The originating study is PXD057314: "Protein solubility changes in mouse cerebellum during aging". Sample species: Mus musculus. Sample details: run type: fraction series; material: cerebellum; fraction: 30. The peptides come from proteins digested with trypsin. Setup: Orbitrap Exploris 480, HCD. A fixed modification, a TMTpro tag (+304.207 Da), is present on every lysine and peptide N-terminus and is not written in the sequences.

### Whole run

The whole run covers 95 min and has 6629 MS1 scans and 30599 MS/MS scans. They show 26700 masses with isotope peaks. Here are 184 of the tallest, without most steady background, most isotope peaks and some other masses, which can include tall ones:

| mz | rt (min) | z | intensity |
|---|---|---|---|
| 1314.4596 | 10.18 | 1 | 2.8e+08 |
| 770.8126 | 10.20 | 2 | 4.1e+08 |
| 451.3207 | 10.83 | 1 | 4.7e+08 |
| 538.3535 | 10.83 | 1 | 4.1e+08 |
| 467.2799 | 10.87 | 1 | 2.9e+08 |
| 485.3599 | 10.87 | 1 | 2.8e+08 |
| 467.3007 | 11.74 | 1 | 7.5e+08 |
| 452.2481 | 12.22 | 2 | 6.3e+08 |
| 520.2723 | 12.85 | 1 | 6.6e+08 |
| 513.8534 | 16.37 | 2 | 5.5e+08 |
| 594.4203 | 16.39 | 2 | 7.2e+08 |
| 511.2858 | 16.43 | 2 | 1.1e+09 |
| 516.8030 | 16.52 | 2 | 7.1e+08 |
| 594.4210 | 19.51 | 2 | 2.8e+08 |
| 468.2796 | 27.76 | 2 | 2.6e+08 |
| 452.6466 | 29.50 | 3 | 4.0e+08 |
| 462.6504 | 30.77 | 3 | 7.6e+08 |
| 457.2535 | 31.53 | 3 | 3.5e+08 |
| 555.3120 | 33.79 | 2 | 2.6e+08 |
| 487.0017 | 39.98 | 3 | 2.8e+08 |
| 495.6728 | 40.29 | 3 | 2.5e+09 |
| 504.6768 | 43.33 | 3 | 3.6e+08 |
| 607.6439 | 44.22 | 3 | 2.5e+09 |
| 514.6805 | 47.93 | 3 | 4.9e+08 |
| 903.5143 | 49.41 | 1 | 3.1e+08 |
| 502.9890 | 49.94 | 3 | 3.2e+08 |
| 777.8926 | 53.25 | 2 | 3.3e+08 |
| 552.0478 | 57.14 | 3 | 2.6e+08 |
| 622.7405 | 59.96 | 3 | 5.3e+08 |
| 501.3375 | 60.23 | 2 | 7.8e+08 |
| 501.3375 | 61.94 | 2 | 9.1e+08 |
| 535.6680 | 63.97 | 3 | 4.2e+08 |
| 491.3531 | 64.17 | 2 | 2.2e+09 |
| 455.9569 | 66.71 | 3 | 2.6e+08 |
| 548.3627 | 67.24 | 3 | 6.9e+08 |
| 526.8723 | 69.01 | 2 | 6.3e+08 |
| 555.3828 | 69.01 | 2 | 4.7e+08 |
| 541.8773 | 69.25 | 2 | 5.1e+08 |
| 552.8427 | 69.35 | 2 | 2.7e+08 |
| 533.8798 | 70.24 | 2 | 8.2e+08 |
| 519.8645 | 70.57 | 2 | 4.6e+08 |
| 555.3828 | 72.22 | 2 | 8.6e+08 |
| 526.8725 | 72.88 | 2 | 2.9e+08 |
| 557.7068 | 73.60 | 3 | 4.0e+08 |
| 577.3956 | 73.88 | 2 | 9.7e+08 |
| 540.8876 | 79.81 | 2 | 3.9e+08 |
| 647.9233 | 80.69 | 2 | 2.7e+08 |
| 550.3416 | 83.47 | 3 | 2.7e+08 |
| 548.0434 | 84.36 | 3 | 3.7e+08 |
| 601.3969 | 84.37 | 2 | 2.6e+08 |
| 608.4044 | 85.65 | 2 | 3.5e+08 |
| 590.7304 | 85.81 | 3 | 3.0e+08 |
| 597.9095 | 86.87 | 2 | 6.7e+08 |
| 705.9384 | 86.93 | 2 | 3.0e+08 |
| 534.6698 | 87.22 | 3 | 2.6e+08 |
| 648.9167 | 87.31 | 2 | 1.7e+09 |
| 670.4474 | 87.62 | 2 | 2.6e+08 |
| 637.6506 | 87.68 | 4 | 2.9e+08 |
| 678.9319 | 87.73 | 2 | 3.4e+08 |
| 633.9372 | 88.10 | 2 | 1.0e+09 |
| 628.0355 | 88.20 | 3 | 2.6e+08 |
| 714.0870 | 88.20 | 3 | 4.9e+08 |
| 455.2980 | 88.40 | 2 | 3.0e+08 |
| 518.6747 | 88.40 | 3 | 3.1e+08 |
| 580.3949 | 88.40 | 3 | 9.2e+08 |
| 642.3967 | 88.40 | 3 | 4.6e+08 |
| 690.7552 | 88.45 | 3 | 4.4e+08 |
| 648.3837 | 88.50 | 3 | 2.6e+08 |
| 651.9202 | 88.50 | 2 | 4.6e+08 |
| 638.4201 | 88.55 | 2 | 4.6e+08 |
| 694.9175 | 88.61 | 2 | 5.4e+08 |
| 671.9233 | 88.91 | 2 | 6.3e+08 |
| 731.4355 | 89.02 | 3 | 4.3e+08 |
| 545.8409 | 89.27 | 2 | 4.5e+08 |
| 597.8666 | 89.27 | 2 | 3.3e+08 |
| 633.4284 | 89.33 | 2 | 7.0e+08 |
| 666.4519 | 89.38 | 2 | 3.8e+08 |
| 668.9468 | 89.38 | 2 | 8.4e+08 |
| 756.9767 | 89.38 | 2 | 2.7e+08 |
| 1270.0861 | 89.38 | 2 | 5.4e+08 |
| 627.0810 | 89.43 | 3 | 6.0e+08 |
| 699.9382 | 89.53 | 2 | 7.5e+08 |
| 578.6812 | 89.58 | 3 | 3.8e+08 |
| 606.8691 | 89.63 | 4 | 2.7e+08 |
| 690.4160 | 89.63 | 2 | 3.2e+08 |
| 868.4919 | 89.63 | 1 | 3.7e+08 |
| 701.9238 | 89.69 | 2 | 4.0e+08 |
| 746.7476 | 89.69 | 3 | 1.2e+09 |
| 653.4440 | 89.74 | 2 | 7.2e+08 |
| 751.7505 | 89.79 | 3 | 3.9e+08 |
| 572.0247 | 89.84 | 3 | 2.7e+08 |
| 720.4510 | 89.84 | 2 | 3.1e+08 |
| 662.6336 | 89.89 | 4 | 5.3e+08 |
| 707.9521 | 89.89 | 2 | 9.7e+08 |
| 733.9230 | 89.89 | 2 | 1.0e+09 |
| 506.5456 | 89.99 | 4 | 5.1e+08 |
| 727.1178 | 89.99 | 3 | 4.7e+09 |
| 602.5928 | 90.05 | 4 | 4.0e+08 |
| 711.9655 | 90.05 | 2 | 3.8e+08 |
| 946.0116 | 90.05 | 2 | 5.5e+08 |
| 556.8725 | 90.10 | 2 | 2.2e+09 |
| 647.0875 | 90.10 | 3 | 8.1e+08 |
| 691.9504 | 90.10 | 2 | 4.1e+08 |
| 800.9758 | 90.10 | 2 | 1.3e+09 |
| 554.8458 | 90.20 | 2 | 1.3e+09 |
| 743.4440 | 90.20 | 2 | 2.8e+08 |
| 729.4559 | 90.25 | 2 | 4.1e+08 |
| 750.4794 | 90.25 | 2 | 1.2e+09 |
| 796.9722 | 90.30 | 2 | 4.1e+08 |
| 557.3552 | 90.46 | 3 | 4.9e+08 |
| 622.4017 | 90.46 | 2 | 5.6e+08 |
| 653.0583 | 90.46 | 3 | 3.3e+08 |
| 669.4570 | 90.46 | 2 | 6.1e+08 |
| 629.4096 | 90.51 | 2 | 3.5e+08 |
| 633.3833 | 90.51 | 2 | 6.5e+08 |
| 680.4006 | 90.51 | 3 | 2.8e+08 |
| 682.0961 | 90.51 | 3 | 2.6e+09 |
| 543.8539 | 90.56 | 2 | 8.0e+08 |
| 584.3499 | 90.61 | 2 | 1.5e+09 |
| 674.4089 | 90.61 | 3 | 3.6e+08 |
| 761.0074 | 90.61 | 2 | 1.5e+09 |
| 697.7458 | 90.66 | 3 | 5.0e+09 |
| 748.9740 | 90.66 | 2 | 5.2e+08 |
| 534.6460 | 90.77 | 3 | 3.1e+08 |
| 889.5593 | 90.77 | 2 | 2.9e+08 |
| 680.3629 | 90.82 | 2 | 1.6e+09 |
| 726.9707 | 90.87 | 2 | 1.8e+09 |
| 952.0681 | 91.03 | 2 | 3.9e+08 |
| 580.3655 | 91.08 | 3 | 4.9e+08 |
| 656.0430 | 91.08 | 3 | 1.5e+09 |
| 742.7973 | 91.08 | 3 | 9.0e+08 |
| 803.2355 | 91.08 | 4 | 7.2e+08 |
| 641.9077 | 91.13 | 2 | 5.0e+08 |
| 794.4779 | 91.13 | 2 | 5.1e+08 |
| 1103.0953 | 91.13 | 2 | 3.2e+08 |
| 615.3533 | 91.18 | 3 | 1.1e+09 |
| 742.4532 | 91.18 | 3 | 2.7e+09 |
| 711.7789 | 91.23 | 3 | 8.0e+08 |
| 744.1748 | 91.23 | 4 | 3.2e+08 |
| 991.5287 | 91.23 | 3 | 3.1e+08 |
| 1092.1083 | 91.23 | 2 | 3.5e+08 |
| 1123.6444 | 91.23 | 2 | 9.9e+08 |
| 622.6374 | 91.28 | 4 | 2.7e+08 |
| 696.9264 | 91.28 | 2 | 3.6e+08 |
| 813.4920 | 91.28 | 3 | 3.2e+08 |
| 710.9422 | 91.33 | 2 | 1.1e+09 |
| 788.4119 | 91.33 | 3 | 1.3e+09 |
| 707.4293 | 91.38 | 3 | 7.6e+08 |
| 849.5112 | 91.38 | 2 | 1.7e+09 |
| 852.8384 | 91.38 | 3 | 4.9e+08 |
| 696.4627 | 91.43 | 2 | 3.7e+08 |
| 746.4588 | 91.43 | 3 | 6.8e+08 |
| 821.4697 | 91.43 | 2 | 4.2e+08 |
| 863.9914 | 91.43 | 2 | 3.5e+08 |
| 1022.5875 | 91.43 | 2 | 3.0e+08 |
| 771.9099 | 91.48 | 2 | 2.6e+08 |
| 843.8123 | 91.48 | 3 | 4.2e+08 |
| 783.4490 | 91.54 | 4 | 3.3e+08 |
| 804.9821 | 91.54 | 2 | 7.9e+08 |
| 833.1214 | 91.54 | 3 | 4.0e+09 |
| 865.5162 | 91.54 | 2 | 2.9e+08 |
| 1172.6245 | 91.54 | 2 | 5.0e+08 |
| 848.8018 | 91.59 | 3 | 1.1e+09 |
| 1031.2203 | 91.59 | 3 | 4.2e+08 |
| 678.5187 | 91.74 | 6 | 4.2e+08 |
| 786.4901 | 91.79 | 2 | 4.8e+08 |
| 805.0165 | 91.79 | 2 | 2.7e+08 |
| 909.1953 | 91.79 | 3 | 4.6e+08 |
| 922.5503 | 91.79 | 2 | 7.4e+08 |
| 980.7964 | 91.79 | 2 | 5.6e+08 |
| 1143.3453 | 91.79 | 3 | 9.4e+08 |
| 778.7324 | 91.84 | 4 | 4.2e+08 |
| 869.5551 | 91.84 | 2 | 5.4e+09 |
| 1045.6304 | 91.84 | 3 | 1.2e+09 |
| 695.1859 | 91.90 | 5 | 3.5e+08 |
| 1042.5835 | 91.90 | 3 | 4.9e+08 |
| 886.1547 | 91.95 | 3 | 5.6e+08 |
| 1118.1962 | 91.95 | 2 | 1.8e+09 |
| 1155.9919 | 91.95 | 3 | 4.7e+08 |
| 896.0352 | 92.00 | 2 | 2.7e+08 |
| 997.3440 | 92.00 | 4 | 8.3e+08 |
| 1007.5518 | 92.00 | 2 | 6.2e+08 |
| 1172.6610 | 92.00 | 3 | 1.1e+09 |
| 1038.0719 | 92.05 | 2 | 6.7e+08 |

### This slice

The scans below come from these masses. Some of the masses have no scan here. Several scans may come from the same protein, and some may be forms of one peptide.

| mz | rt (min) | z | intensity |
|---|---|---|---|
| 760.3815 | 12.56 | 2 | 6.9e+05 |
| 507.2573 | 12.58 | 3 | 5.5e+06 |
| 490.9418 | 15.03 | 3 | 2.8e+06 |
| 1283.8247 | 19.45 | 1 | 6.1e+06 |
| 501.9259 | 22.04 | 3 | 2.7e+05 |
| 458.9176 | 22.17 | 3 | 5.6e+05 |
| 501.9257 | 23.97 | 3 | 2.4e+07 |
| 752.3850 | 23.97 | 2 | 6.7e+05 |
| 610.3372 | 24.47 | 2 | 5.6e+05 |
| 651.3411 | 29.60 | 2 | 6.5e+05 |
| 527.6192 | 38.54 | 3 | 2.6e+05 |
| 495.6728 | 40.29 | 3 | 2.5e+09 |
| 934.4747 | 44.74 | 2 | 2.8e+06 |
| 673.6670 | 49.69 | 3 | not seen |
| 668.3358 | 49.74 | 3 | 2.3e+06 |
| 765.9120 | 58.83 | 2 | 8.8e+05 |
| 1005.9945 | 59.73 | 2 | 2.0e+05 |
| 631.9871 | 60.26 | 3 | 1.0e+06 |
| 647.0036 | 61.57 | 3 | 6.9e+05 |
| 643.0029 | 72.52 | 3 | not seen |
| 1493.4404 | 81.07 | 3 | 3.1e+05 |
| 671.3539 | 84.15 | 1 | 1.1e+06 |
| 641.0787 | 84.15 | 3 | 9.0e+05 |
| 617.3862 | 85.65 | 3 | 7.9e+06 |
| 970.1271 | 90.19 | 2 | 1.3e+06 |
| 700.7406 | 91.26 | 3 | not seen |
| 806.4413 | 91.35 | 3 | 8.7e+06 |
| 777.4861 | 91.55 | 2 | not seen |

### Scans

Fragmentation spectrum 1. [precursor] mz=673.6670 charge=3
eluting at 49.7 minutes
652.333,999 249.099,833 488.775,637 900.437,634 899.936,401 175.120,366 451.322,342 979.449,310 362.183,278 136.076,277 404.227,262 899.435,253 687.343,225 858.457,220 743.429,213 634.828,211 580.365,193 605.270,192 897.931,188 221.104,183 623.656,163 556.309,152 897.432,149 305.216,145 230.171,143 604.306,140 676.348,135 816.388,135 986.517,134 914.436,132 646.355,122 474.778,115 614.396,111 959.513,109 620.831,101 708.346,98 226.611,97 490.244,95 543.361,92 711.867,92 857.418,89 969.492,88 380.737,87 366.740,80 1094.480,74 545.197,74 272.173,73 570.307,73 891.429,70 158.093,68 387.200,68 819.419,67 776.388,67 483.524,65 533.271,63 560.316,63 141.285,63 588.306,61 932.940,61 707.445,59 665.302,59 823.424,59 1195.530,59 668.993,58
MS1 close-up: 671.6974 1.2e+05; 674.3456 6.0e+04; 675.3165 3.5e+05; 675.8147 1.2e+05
Ions assigned:
175.120  y1
404.227  y3
533.271  y4
604.306  y5
380.737  b4^2
488.775  b6^2
570.307  b7^2
634.828  b8^2
708.346  b9^2
158.093  y1-NH3
387.200  y3-NH3
687.343  y6-CH4SO
816.388  y7-CH4SO
979.449  y8-CH4SO
1094.480  y9-CH4SO
1195.530  y10-CH4SO
543.361  b2-NH3
614.396  b3-NH3
959.513  b6-NH3
652.333  p-CH4SO^3
136.076  imm(Y)
305.216  cleaved tag
Sequence: RVAETDYEM[Oxidation]AETQR, probability 99%
Source protein: Neurofibromin PH domain-containing protein (Nf1, Q3TYD2)

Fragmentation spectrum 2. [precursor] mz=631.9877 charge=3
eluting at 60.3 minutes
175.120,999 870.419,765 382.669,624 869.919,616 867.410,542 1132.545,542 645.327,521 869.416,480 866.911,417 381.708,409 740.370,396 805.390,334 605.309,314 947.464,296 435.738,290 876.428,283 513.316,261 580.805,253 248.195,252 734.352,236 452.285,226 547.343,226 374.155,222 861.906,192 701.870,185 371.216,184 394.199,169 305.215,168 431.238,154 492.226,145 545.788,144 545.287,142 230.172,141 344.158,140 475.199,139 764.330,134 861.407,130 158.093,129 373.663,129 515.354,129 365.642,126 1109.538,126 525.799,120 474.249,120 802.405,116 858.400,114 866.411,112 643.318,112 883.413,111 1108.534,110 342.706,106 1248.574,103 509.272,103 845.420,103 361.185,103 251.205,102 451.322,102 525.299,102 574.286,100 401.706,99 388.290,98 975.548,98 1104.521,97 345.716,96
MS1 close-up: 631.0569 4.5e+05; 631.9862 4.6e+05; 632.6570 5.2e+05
Ions assigned:
175.120  y1
361.185  y3
492.226  y4
605.309  y5
734.352  y6
805.390  y7
876.428  y8
947.464  y9
1132.545  y11
381.708  b4^2
474.249  b6^2
545.287  b8^2
580.805  b9^2
645.327  b10^2
701.870  b11^2
158.093  y1-NH3
344.158  y3-NH3
475.199  y4-NH3
802.405  b5-NH3
401.706  b5-NH3^2
305.215  cleaved tag
545.788  b8^2 13C
Sequence: ARDDGQAAAELMGER, probability 99%
Source protein: E3 ubiquitin-protein ligase RNF169 (Rnf169, E9Q7F2)

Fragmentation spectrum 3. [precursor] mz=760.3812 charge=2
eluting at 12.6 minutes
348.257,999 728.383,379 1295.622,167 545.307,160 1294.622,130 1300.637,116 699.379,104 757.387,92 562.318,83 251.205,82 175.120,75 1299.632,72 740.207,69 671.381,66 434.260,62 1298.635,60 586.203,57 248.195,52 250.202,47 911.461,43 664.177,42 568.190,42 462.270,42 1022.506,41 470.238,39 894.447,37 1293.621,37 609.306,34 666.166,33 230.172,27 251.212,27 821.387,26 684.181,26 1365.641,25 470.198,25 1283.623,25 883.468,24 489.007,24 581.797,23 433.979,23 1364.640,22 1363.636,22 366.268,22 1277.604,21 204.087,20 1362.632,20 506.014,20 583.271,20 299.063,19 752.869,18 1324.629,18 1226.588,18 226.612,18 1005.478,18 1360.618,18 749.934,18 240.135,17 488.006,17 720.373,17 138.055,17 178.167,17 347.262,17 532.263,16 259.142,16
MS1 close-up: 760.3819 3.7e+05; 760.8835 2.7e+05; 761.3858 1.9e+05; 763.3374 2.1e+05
Ions assigned:
175.120  y1
462.270  y4
609.306  y5
821.387  y7
434.260  b1
562.318  b2
699.379  b3
911.461  b5
259.142  y2-NH3
545.307  y5-CH4SO
757.387  y7-CH4SO
894.447  y8-CH4SO
1022.506  y9-CH4SO
1226.588  b8-H2O
671.381  a3
883.468  a5
728.383  p-CH4SO^2
Sequence: EQHPDM[Oxidation]SVTR, probability 90%
Source protein: Band 4.1-like protein 2 (Epb41l2, O70318)

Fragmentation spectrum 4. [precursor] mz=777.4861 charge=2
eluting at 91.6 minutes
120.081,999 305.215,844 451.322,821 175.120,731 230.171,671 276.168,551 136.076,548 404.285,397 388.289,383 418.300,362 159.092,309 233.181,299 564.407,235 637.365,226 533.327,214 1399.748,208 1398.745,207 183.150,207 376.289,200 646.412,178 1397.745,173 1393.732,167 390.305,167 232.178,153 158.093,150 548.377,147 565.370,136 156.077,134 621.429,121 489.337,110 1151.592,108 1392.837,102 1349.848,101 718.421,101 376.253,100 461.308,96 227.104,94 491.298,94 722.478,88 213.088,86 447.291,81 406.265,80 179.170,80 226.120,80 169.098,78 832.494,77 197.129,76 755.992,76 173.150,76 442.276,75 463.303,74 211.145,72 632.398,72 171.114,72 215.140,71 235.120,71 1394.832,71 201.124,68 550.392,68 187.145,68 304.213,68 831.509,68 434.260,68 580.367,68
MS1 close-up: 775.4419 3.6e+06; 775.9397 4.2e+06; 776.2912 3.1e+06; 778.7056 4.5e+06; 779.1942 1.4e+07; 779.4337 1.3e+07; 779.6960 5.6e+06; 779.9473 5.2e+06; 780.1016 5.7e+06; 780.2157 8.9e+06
Ions assigned:
451.322  y1
564.407  y2
621.429  y3
722.478  y4
404.285  b1
533.327  b2
646.412  b3
832.494  b4
376.289  a1
159.092  imm(W)
305.215  cleaved tag
Sequence: VELWTGIK, probability 99%
Source protein: Selenoprotein H (Selenoh, Q3UQA7)

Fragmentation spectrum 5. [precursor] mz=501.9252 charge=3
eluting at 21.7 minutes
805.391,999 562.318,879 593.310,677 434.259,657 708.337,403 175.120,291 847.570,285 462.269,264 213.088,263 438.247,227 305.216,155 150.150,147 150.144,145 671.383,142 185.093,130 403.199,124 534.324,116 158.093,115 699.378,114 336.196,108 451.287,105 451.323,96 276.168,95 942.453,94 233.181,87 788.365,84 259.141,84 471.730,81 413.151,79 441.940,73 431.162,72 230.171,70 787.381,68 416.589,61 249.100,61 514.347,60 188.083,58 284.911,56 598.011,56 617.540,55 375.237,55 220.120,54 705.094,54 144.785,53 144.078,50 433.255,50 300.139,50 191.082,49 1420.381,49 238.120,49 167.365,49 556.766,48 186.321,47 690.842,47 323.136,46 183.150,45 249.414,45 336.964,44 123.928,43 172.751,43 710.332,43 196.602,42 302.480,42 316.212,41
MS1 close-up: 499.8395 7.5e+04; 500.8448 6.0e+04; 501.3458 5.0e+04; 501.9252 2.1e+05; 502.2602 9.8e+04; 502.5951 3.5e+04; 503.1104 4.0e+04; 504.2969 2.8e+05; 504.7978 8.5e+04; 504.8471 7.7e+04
Compared with scan 3, this peptide measures about 15.99 Da lighter. The peaks in common include that scan's b1, b2, b3, y1 and y4. Shifted by that mass: scan 3's y5 to 593.310, y7 to 805.391.
Ions assigned:
175.120  y1
276.168  y2
375.237  y3
462.269  y4
593.310  y5
708.337  y6
805.391  y7
403.199  y7^2
942.453  y8
471.730  y8^2
434.259  b1
562.318  b2
699.378  b3
158.093  y1-NH3
259.141  y2-NH3
787.381  y7-H2O
788.365  y7-NH3
534.324  a2
671.383  a3
185.093  PD-CO internal
213.088  PD internal
431.162  PDMS internal
305.216  cleaved tag
Sequence: EQHPDMSVTR, probability 99%
Source protein: Band 4.1-like protein 2 (Epb41l2, O70318)

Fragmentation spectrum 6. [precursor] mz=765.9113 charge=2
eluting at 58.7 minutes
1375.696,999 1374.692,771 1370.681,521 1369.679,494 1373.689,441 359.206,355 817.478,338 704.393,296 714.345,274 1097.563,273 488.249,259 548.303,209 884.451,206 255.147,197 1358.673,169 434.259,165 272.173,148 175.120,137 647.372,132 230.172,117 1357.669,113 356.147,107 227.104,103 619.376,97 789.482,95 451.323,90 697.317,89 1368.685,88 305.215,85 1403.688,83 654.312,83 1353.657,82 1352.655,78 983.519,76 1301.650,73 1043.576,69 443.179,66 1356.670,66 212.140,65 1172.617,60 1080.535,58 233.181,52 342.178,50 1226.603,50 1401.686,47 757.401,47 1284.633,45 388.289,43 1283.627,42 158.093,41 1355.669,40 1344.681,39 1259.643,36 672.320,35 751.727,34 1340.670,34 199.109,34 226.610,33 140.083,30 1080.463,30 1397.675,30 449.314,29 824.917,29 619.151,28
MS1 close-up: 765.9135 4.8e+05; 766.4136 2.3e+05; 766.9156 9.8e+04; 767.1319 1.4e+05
Ions assigned:
175.120  y1
272.173  y2
359.206  y3
488.249  y4
714.345  y6
884.451  y8
983.519  y9
1097.563  y10
434.259  b1
548.303  b2
647.372  b3
704.393  b4
817.478  b5
1043.576  b7
1172.617  b8
1259.643  b9
158.093  y1-NH3
255.147  y2-NH3
342.178  y3-NH3
697.317  y6-NH3
1080.535  y10-NH3
619.376  a3
789.482  a5
757.401  p-NH3^2
199.109  PE-CO internal
227.104  PE internal
356.147  PEE internal
443.179  PEES internal
305.215  cleaved tag
Sequence: ENVGLPEESPR, probability 99%
Source protein: Protein ELYS (Ahctf1, Q8CJF7)

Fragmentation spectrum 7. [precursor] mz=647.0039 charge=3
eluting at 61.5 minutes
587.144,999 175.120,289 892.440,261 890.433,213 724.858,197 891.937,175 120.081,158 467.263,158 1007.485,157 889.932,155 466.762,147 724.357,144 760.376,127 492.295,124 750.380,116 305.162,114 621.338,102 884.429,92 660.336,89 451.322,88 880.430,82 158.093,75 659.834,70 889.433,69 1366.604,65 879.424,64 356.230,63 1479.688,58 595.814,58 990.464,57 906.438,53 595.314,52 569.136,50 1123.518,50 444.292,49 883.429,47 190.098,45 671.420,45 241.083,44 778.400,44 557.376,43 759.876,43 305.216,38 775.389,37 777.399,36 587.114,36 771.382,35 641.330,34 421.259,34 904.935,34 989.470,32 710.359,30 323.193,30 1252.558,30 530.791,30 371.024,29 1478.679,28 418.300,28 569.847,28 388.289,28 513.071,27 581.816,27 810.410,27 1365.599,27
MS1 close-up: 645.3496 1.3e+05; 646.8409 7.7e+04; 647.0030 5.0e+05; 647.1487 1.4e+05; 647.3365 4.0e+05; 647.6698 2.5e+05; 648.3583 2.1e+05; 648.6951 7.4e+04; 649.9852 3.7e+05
Ions assigned:
175.120  y1
421.259  y3
492.295  y4
621.338  y5
750.380  y6
879.424  y7
1007.485  y8
1365.599  y11
1478.679  y12
466.762  b5^2
530.791  b6^2
595.314  b7^2
659.834  b8^2
724.357  b9^2
759.876  b10^2
158.093  y1-NH3
305.162  y2-NH3
989.470  y8-H2O
990.464  y8-NH3
557.376  b2-NH3
671.420  b3-NH3
641.330  p-NH3^3
120.081  imm(F)
305.216  cleaved tag
467.263  b5^2 13C
595.814  b7^2 13C
660.336  b8^2 13C
724.858  b9^2 13C
Sequence: RINEDQEEEAVFR, probability 99%
Source protein: Cytosolic endo-beta-N-acetylglucosaminidase (Engase, Q8BX80)

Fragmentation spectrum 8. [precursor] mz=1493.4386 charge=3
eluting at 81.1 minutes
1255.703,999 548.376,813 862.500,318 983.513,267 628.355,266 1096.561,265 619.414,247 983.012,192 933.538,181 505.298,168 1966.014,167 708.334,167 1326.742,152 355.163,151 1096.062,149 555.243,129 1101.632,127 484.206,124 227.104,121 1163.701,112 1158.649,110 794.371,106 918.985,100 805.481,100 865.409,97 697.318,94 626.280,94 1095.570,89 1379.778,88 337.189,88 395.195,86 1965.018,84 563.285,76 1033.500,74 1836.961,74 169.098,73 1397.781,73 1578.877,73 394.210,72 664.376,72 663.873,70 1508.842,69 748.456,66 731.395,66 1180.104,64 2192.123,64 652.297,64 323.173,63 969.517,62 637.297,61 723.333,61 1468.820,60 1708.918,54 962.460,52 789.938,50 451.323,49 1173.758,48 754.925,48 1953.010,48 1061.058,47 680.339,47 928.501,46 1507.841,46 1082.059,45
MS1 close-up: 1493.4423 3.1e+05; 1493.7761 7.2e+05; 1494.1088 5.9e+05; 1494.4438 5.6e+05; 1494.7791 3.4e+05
Ions assigned:
451.323  y1
548.376  y2
619.414  y3
748.456  y4
805.481  y5
862.500  y6
933.538  y7
1101.632  y9
1158.649  y10
1255.703  y11
628.355  y11^2
1326.742  y12
663.873  y12^2
1397.781  y13
1468.820  y14
505.298  b2
731.395  b4
1163.701  b5
1379.778  b7
1507.841  b9
1578.877  b10
789.938  b10^2
1836.961  b12
918.985  b12^2
1965.018  b13
983.012  b13^2
1096.062  b15^2
1180.104  b17^2
169.098  PA internal
227.104  EP internal
323.173  APGP internal
337.189  PAPA internal
355.163  EQP internal
394.210  PGPAA internal
395.195  PEPA internal
484.206  EEQP internal
555.243  PEQEA internal
563.285  PEPAPA internal
626.280  PEQEAA internal
652.297  PAPEQE internal
664.376  y12^2 13C
983.513  b13^2 13C
1096.561  b15^2 13C
1508.842  b9 13C
1966.014  b13 13C
Sequence: AEPEKSEGAAEEQPEPAPAPEQEAAAPGPAAGGEAPK, probability 98%
Source protein: Brain acid soluble protein 1 (Basp1, Q91XV3)

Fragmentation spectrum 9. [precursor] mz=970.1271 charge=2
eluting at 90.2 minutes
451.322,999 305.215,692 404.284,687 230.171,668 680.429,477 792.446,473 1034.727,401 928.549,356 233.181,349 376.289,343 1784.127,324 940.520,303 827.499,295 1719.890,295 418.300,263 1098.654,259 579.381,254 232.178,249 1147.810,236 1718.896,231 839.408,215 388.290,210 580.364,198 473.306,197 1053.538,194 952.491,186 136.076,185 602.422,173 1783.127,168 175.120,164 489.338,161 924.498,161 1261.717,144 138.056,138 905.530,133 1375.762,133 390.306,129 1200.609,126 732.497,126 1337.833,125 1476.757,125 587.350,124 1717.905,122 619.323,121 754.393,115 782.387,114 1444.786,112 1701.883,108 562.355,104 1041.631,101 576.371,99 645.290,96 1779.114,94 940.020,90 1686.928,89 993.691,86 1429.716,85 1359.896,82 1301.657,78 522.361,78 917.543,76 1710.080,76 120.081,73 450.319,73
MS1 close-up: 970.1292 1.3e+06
Ions assigned:
451.322  y1
580.364  y2
792.446  y4
905.530  y5
1337.833  y6
418.300  b1
489.338  b2
602.422  b3
1034.727  b4
1147.810  b5
1359.896  b7
562.355  y2-H2O
390.306  a1
305.215  cleaved tag
Sequence: LAIKLPDEK, probability 99%
Source protein: ATP-dependent 6-phosphofructokinase, platelet type (Pfkp, Q9WUA3)

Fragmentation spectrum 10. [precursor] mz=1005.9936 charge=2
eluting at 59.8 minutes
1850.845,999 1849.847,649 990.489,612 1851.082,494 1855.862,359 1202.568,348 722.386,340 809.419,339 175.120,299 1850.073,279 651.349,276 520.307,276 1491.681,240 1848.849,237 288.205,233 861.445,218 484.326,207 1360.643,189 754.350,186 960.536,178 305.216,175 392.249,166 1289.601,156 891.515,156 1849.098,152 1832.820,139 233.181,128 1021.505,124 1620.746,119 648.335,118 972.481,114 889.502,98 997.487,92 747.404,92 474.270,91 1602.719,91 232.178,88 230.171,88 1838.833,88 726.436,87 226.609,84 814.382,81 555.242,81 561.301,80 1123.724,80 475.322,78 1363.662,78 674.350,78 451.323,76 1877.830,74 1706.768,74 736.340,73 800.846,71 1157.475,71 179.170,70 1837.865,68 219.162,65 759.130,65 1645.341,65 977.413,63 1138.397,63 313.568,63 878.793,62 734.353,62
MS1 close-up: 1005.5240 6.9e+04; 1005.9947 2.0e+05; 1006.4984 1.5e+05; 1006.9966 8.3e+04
Ions assigned:
175.120  y1
288.205  y2
474.270  y4
561.301  y5
648.335  y6
747.404  y7
861.445  y8
990.489  y9
1202.568  y11
1289.601  y12
1360.643  y13
1491.681  y14
392.249  b1
520.307  b2
651.349  b3
722.386  b4
809.419  b5
1021.505  b7
1363.662  b10
972.481  y9-H2O
1602.719  y15-NH3
1706.768  b14-NH3
997.487  p-NH3^2
555.242  PDENV internal
305.216  cleaved tag
Sequence: SQMASPDENVSSGELR, probability 99%
Source protein: CDK5 regulatory subunit-associated protein 2 (Cdk5rap2, Q8K389)

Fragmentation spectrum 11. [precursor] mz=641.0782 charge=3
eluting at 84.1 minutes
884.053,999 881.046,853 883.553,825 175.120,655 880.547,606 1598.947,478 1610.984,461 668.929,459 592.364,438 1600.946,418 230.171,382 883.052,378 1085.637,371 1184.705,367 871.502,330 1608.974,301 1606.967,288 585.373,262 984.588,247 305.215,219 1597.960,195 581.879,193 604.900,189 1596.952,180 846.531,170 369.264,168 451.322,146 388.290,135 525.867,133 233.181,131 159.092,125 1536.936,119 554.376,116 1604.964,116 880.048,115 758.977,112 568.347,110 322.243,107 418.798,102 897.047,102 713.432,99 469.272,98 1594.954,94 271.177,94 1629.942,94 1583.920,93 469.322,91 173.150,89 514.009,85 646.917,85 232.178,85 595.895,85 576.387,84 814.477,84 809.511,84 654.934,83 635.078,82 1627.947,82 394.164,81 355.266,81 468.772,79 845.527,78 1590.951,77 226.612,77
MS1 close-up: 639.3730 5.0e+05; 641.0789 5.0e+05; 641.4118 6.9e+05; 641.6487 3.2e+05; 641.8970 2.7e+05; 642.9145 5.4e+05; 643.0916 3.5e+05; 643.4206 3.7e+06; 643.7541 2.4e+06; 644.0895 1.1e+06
Ions assigned:
175.120  y1
585.373  y5
713.432  y6
814.477  y7
871.502  y8
984.588  y9
1085.637  y10
1184.705  y11
369.264  b1^2
418.798  b2^2
469.322  b3^2
525.867  b4^2
554.376  b5^2
604.900  b6^2
668.929  b7^2
271.177  y2-NH3
568.347  y5-NH3
595.895  b6-H2O^2
758.977  b9-H2O^2
635.078  p-H2O^3
305.215  cleaved tag
Sequence: KVTLGTQPTVLR, probability 99%
Source protein: DNA damage-binding protein 1 (Ddb1, Q3U1J4)

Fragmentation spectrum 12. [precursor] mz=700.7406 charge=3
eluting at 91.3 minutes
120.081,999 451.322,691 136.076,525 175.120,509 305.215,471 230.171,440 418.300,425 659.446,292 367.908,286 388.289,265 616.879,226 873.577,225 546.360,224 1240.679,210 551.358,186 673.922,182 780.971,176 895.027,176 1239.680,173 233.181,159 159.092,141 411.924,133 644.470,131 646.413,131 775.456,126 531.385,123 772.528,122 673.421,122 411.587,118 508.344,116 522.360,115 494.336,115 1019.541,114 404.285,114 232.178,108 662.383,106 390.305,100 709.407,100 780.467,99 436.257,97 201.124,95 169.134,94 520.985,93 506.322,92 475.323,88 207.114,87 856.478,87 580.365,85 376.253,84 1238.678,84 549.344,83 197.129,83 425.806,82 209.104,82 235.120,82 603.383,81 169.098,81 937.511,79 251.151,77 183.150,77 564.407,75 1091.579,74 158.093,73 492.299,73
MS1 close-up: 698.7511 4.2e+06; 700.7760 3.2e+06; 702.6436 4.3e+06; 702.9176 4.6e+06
Ions assigned:
451.322  y1
580.365  y2
709.407  y3
856.478  y4
1019.541  y5
418.300  b1
546.360  b2
659.446  b3
772.528  b4
873.577  b5
390.305  a1
120.081  imm(F)
136.076  imm(Y)
305.215  cleaved tag
Sequence: LQLITHAYFEEK, probability 99%
Source protein: Late secretory pathway protein AVL9 homolog (Avl9, Q80U56)

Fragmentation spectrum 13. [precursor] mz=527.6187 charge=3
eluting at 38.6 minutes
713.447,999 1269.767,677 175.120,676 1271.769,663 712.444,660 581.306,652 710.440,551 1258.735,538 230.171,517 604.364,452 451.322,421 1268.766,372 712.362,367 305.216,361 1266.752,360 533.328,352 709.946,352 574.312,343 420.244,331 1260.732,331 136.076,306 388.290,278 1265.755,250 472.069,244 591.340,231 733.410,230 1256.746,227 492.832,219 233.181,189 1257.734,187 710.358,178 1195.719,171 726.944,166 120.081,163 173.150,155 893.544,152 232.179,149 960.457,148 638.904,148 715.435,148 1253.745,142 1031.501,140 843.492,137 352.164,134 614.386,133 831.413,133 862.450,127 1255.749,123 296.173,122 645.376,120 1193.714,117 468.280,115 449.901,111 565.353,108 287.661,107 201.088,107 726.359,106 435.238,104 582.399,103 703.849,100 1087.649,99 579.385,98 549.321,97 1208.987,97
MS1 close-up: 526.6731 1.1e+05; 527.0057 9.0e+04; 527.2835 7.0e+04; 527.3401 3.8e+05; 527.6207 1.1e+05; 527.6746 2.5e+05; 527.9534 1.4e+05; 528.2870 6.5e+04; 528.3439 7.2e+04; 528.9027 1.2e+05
Ions assigned:
175.120  y1
591.340  y4
296.173  y4^2
581.306  y9^2
420.244  b1
533.328  b2
604.364  b3
733.410  b4
862.450  b5
574.312  y4-NH3
287.661  y4-NH3^2
831.413  y6-NH3
960.457  y7-NH3
1031.501  y8-NH3
136.076  imm(Y)
305.216  cleaved tag
Sequence: DLAEEQPYRR, probability 99%
Source protein: Corticotropin-releasing factor-binding protein (Crhbp, Q60571)

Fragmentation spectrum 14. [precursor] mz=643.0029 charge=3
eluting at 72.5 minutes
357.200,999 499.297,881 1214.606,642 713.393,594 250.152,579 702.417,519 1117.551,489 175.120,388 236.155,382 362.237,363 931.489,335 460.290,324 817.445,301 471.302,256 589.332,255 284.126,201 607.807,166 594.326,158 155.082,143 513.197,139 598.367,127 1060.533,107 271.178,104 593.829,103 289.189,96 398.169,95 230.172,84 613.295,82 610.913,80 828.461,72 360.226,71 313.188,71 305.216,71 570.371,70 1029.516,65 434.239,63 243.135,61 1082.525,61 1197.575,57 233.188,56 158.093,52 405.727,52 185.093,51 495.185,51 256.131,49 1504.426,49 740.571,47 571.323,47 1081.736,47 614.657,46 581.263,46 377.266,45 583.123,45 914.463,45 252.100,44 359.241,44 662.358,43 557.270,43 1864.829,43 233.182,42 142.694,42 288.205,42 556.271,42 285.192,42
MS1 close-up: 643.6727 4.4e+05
Ions assigned:
175.120  y1
288.205  y2
359.241  y3
460.290  y4
589.332  y5
702.417  y6
817.445  y7
931.489  y8
1060.533  y9
1117.551  y10
1214.606  y11
607.807  y11^2
362.237  b1
499.297  b2
250.152  b2^2
598.367  b3
713.393  b4
357.200  b4^2
405.727  b5^2
434.239  b6^2
613.295  b9^2
158.093  y1-NH3
271.178  y2-NH3
571.323  y5-H2O
914.463  y8-NH3
1197.575  y11-NH3
471.302  a2
570.371  a3
155.082  PG internal
243.135  LE internal
284.126  PGE internal
398.169  PGEN internal
513.197  PGEND internal
305.216  cleaved tag
Sequence: GHVDPGENDLETALR, probability 99%
Source protein: Bis(5'-nucleosyl)-tetraphosphatase [asymmetrical] (Nudt2, P56380)

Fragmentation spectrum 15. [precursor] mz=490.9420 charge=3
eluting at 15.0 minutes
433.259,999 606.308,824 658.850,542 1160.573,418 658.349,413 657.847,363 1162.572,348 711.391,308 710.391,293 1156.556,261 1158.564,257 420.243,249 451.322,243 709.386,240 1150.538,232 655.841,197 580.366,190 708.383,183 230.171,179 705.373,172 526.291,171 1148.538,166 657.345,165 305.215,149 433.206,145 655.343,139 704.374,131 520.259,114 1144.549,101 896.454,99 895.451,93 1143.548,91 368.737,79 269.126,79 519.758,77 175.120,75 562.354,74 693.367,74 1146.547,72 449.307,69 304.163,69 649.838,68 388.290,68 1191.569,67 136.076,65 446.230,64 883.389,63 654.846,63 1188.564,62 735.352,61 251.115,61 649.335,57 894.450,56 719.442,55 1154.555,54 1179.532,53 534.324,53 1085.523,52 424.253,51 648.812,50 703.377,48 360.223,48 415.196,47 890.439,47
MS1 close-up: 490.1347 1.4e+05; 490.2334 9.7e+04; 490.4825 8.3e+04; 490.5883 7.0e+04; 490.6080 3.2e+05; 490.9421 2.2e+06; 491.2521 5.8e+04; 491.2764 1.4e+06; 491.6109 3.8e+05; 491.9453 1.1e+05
Ions assigned:
451.322  y1
580.366  y2
368.737  y3^2
433.259  y4^2
526.291  y6^2
420.243  b1
606.308  b3
735.352  b4
446.230  b5^2
562.354  y2-H2O
719.442  y3-NH3
360.223  y3-NH3^2
424.253  y4-H2O^2
415.196  ERE internal
305.215  cleaved tag
Sequence: DADEREK, probability 98%
Source protein: Oxysterol-binding protein-related protein 9 (Osbpl9, A2A8Z1)

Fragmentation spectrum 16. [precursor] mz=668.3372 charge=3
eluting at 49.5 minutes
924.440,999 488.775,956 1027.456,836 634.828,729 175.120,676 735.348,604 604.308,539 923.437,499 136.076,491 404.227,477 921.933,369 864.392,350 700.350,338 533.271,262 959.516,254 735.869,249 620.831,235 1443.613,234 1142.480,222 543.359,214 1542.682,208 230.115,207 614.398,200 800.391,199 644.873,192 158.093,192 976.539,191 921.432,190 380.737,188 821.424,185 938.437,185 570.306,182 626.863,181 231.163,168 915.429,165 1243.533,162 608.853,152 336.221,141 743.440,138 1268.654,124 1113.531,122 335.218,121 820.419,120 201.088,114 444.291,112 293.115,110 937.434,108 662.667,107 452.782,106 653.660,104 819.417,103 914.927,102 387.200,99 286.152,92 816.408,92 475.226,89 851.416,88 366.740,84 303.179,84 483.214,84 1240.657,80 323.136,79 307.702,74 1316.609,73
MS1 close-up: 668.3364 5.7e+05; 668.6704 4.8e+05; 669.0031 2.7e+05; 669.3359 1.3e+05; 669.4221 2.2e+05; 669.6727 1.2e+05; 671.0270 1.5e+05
Compared with scan 1, the neutral mass is about 15.99 Da lighter. Shared peaks include scan 1's b4^2, b6^2, b7^2, b8^2, y1, y3, y4 and y5. Moved by the same mass, divided by the ion's charge: that scan's b9^2 to 700.350.
Ions assigned:
175.120  y1
303.179  y2
404.227  y3
533.271  y4
604.308  y5
735.348  y6
864.392  y7
1027.456  y8
1142.480  y9
1243.533  y10
1443.613  y12
1542.682  y13
231.163  b1^2
380.737  b4^2
976.539  b6
488.775  b6^2
570.306  b7^2
1268.654  b8
634.828  b8^2
700.350  b9^2
735.869  b10^2
800.391  b11^2
158.093  y1-NH3
286.152  y2-NH3
387.200  y3-NH3
543.359  b2-NH3
614.398  b3-NH3
307.702  b3-NH3^2
743.440  b4-NH3
959.516  b6-NH3
1240.657  a8
201.088  AE internal
230.115  TQ internal
293.115  YE internal
136.076  imm(Y)
Sequence: RVAETDYEMAETQR, probability 99%
Source protein: Neurofibromin PH domain-containing protein (Nf1, Q3TYD2)

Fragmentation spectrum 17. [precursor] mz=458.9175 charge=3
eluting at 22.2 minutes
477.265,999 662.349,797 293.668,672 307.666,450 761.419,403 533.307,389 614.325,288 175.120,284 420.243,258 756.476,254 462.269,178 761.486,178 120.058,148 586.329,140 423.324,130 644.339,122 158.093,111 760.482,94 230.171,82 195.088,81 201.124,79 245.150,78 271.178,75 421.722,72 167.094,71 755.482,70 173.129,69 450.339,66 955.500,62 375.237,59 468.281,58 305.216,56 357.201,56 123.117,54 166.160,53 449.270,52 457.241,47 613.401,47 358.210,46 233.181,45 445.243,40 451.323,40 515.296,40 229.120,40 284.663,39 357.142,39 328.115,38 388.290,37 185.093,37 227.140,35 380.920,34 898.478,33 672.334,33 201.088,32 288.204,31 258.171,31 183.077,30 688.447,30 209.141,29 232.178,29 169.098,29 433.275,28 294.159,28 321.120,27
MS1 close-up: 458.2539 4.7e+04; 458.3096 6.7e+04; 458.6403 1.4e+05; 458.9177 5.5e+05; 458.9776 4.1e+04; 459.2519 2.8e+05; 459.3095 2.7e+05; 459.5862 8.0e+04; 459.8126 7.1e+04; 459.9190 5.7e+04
Ions assigned:
175.120  y1
288.204  y2
375.237  y3
462.269  y4
533.307  y5
662.349  y6
761.419  y7
898.478  y8
955.500  y9
420.243  b1
477.265  b2
614.325  b3
307.666  b3^2
357.201  b4^2
421.722  b5^2
457.241  b6^2
158.093  y1-NH3
271.178  y2-NH3
358.210  y3-NH3
445.243  y4-NH3
515.296  y5-H2O
644.339  y6-H2O
449.270  a2
586.329  a3
167.094  GH-CO internal
173.129  SL-CO internal
183.077  EA-H2O internal
195.088  GH internal
201.088  EA internal
201.124  SL internal
229.120  VE internal
294.159  GHV internal
305.216  cleaved tag
Sequence: DGHVEASSLR, probability 99%
Source protein: Serine-rich coiled-coil domain-containing protein 1 (Ccser1, Q8C0C4)

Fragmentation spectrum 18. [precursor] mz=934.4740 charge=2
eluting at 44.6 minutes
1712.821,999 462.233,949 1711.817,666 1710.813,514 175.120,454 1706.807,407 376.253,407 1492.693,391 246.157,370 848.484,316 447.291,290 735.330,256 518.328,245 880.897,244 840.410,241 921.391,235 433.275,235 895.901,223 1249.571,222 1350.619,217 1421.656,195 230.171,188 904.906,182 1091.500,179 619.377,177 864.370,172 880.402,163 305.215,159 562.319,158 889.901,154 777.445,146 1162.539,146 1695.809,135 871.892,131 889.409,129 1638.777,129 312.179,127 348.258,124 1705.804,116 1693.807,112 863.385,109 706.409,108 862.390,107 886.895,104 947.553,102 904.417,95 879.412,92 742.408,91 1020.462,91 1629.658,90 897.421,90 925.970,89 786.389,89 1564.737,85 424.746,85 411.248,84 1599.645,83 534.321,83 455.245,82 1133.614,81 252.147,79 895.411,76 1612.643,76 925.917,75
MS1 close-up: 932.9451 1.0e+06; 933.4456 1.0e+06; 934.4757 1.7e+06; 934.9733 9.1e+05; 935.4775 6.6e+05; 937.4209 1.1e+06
Ions assigned:
175.120  y1
246.157  y2
462.233  y4
735.330  y7
864.370  y8
921.391  y9
1020.462  y10
1091.500  y11
1162.539  y12
1249.571  y13
1350.619  y14
1421.656  y15
1492.693  y16
376.253  b1
447.291  b2
518.328  b3
619.377  b4
706.409  b5
777.445  b6
848.484  b7
947.553  b8
1133.614  b10
348.258  a1
305.215  cleaved tag
Sequence: AAATSAAVGESADSEAR, probability 99%
Source protein: Pantothenate kinase 2, mitochondrial (Pank2, Q7M753)

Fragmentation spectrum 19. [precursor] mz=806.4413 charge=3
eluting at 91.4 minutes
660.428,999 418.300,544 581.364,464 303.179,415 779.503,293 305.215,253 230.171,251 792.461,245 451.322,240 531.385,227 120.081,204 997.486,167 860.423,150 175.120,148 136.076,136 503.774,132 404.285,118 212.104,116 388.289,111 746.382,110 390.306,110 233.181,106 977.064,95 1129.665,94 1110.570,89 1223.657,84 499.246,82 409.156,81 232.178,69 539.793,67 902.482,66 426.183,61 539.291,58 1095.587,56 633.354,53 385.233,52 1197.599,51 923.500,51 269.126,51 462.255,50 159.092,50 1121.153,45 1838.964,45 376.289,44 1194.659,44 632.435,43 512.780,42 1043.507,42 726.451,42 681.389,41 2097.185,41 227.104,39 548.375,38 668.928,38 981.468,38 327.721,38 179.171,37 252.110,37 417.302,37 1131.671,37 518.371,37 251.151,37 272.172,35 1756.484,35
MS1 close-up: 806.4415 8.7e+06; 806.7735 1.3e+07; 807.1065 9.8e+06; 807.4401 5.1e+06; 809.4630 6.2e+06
Ions assigned:
175.120  y1
303.179  y2
746.382  y6
860.423  y7
997.486  y8
499.246  y8^2
1110.570  y9
1223.657  y10
418.300  b1
581.364  b2
792.461  b4
923.500  b5
1095.587  b7
1194.659  b8
390.306  a1
136.076  imm(Y)
305.215  cleaved tag
Sequence: LYPNMTAVLLHNSQLDQR, probability 99%
Source protein: Polyribonucleotide nucleotidyltransferase 1, mitochondrial (Pnpt1, Q8K1R3)

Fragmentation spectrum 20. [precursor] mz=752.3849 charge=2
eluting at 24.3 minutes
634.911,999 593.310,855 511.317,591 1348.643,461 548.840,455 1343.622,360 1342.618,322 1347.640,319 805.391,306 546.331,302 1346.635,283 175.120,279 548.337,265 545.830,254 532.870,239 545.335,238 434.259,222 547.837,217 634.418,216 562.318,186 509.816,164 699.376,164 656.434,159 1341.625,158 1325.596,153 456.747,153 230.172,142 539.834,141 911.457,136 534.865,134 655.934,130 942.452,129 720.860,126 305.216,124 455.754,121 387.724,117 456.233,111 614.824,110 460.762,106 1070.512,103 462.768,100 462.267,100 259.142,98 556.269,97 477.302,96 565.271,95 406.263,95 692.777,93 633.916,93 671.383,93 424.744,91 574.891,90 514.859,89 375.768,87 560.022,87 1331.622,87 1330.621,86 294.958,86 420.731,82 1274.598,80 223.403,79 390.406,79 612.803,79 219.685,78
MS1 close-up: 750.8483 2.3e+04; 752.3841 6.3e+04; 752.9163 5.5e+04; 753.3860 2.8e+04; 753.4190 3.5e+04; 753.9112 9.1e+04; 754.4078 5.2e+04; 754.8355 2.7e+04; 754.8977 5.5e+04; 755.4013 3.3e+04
Same neutral mass as scan 5, at another charge, but 3 min later. The peaks in common include scan 5's b1, b2, b3, y1, y4, y5, y7 and y8.
Ions assigned:
175.120  y1
462.267  y4
593.310  y5
805.391  y7
942.452  y8
1070.512  y9
434.259  b1
562.318  b2
699.376  b3
911.457  b5
456.233  b5^2
565.271  b7^2
259.142  y2-NH3
556.269  b7-H2O^2
406.263  a1
671.383  a3
305.216  cleaved tag
Sequence: EQHPDMSVTR, probability 99%
Source protein: Band 4.1-like protein 2 (Epb41l2, O70318)

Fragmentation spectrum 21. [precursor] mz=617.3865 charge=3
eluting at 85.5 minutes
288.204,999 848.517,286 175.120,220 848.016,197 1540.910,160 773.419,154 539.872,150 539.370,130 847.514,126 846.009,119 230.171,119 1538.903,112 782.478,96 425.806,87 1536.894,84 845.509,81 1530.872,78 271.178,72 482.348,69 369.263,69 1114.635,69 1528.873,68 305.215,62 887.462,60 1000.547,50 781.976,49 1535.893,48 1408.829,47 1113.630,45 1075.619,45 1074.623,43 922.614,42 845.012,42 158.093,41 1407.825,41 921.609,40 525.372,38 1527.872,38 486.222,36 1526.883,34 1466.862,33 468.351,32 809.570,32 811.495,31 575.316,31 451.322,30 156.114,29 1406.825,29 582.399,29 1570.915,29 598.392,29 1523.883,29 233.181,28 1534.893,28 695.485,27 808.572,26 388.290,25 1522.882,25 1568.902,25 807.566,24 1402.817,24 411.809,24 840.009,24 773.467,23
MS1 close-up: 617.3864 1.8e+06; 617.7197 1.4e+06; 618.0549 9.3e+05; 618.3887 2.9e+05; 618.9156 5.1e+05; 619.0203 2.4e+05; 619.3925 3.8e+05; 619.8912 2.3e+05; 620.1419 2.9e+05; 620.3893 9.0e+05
Ions assigned:
175.120  y1
288.204  y2
575.316  y5
773.419  y7
887.462  y8
1000.547  y9
1113.630  y10
369.263  b1^2
425.806  b2^2
482.348  b3^2
539.370  b4^2
781.976  b9^2
158.093  y1-NH3
271.178  y2-NH3
773.467  b9-NH3^2
486.222  PTTAD internal
305.215  cleaved tag
539.872  b4^2 13C
Sequence: KLLNPTTADLR, probability 99%
Source protein: Late secretory pathway protein AVL9 homolog (Avl9, Q80U56)

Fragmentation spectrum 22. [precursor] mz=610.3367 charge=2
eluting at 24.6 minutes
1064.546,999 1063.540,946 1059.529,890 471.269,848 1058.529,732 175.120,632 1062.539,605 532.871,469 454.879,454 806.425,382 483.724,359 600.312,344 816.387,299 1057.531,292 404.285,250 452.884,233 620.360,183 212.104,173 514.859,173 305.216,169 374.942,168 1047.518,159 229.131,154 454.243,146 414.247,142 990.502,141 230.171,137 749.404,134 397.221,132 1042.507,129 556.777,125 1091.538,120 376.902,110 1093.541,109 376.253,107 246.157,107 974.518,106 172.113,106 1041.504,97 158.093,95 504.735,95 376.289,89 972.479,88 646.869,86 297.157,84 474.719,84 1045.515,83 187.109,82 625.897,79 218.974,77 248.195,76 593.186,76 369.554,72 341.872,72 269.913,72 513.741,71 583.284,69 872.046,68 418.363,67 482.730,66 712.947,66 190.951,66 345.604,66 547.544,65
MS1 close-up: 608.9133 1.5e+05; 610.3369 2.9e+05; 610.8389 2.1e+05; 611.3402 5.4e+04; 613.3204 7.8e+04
Ions assigned:
175.120  y1
246.157  y2
414.247  y4
471.269  y5
600.312  y6
816.387  y8
404.285  b1
620.360  b3
749.404  b4
806.425  b5
974.518  b7
158.093  y1-NH3
229.131  y2-NH3
397.221  y4-NH3
454.243  y5-NH3
583.284  y6-NH3
376.289  a1
297.157  GPAA internal
305.216  cleaved tag
Sequence: VSEEGPAAR, probability 99%
Source protein: Protein scribble homolog (Scrib, Q80U72)

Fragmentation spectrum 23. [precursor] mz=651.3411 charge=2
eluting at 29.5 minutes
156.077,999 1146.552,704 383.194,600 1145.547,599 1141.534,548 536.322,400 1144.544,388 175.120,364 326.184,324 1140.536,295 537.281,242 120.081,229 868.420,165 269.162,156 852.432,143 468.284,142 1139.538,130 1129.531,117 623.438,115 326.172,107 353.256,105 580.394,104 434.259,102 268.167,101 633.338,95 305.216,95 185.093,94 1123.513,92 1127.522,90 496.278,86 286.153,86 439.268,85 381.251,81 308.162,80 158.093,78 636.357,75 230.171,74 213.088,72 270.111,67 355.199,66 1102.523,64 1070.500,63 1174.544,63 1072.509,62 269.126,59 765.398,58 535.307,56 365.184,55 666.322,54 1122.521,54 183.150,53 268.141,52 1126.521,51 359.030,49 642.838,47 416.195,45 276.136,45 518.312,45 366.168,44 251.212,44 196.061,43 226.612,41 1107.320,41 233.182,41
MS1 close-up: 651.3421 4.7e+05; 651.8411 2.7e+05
Ions assigned:
175.120  y1
537.281  y4
666.322  y5
868.420  y7
434.259  b1
535.307  b2
636.357  b3
765.398  b4
852.432  b5
158.093  y1-NH3
286.153  y2-NH3
120.081  imm(F)
305.216  cleaved tag
Sequence: ETTESFQR, probability 99%
Source protein: Di-N-acetylchitobiase (Ctbs, Q8R242)

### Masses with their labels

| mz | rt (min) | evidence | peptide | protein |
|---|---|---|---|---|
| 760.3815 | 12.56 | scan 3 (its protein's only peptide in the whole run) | EQHPDM[Oxidation]SVTR | Epb41l2 (rests on one peptide) |
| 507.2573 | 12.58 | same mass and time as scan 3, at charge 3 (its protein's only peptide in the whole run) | EQHPDM[Oxidation]SVTR | Epb41l2 (rests on one peptide) |
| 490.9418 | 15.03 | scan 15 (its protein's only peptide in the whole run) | DADEREK | Osbpl9 (rests on one peptide) |
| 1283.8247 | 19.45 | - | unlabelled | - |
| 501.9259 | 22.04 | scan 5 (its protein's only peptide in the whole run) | EQHPDMSVTR | Epb41l2 (rests on one peptide) |
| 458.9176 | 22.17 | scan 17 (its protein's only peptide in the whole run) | DGHVEASSLR | Ccser1 (rests on one peptide) |
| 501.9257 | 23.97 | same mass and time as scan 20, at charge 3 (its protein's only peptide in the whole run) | EQHPDMSVTR | Epb41l2 (rests on one peptide) |
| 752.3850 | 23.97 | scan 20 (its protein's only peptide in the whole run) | EQHPDMSVTR | Epb41l2 (rests on one peptide) |
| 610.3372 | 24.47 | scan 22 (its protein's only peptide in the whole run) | VSEEGPAAR | Scrib (rests on one peptide) |
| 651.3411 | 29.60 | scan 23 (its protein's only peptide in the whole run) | ETTESFQR | Ctbs (rests on one peptide) |
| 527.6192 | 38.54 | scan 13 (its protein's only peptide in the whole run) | DLAEEQPYRR | Crhbp (rests on one peptide) |
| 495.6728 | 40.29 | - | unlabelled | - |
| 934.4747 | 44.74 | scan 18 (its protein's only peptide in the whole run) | AAATSAAVGESADSEAR | Pank2 (rests on one peptide) |
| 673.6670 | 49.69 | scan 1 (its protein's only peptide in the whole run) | RVAETDYEM[Oxidation]AETQR | Nf1 (rests on one peptide) |
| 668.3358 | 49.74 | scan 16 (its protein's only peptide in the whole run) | RVAETDYEMAETQR | Nf1 (rests on one peptide) |
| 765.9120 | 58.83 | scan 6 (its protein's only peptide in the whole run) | ENVGLPEESPR | Ahctf1 (rests on one peptide) |
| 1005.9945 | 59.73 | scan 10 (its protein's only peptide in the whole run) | SQMASPDENVSSGELR | Cdk5rap2 (rests on one peptide) |
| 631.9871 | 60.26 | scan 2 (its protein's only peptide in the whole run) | ARDDGQAAAELMGER | Rnf169 (rests on one peptide) |
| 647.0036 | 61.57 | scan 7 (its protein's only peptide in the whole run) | RINEDQEEEAVFR | Engase (rests on one peptide) |
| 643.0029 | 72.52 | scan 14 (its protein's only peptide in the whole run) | GHVDPGENDLETALR | Nudt2 (rests on one peptide) |
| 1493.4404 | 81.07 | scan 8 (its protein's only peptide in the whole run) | AEPEKSEGAAEEQPEPAPAPEQEAAAPGPAAGGEAPK | Basp1 (rests on one peptide) |
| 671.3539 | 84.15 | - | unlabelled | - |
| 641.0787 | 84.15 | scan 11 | KVTLGTQPTVLR | Ddb1 |
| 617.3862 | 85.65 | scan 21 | KLLNPTTADLR | Avl9 |
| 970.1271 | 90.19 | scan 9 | LAIKLPDEK | Pfkp |
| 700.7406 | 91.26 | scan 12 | LQLITHAYFEEK | Avl9 |
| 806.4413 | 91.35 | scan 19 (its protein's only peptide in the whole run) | LYPNMTAVLLHNSQLDQR | Pnpt1 (rests on one peptide) |
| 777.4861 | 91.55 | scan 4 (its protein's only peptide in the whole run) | VELWTGIK | Selenoh (rests on one peptide) |

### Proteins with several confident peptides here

- Scans 12 and 21: 2 peptides of Late secretory pathway protein AVL9 homolog (Avl9, Q80U56). These scans cover residues 134-145 and 466-476 of its 649 residues.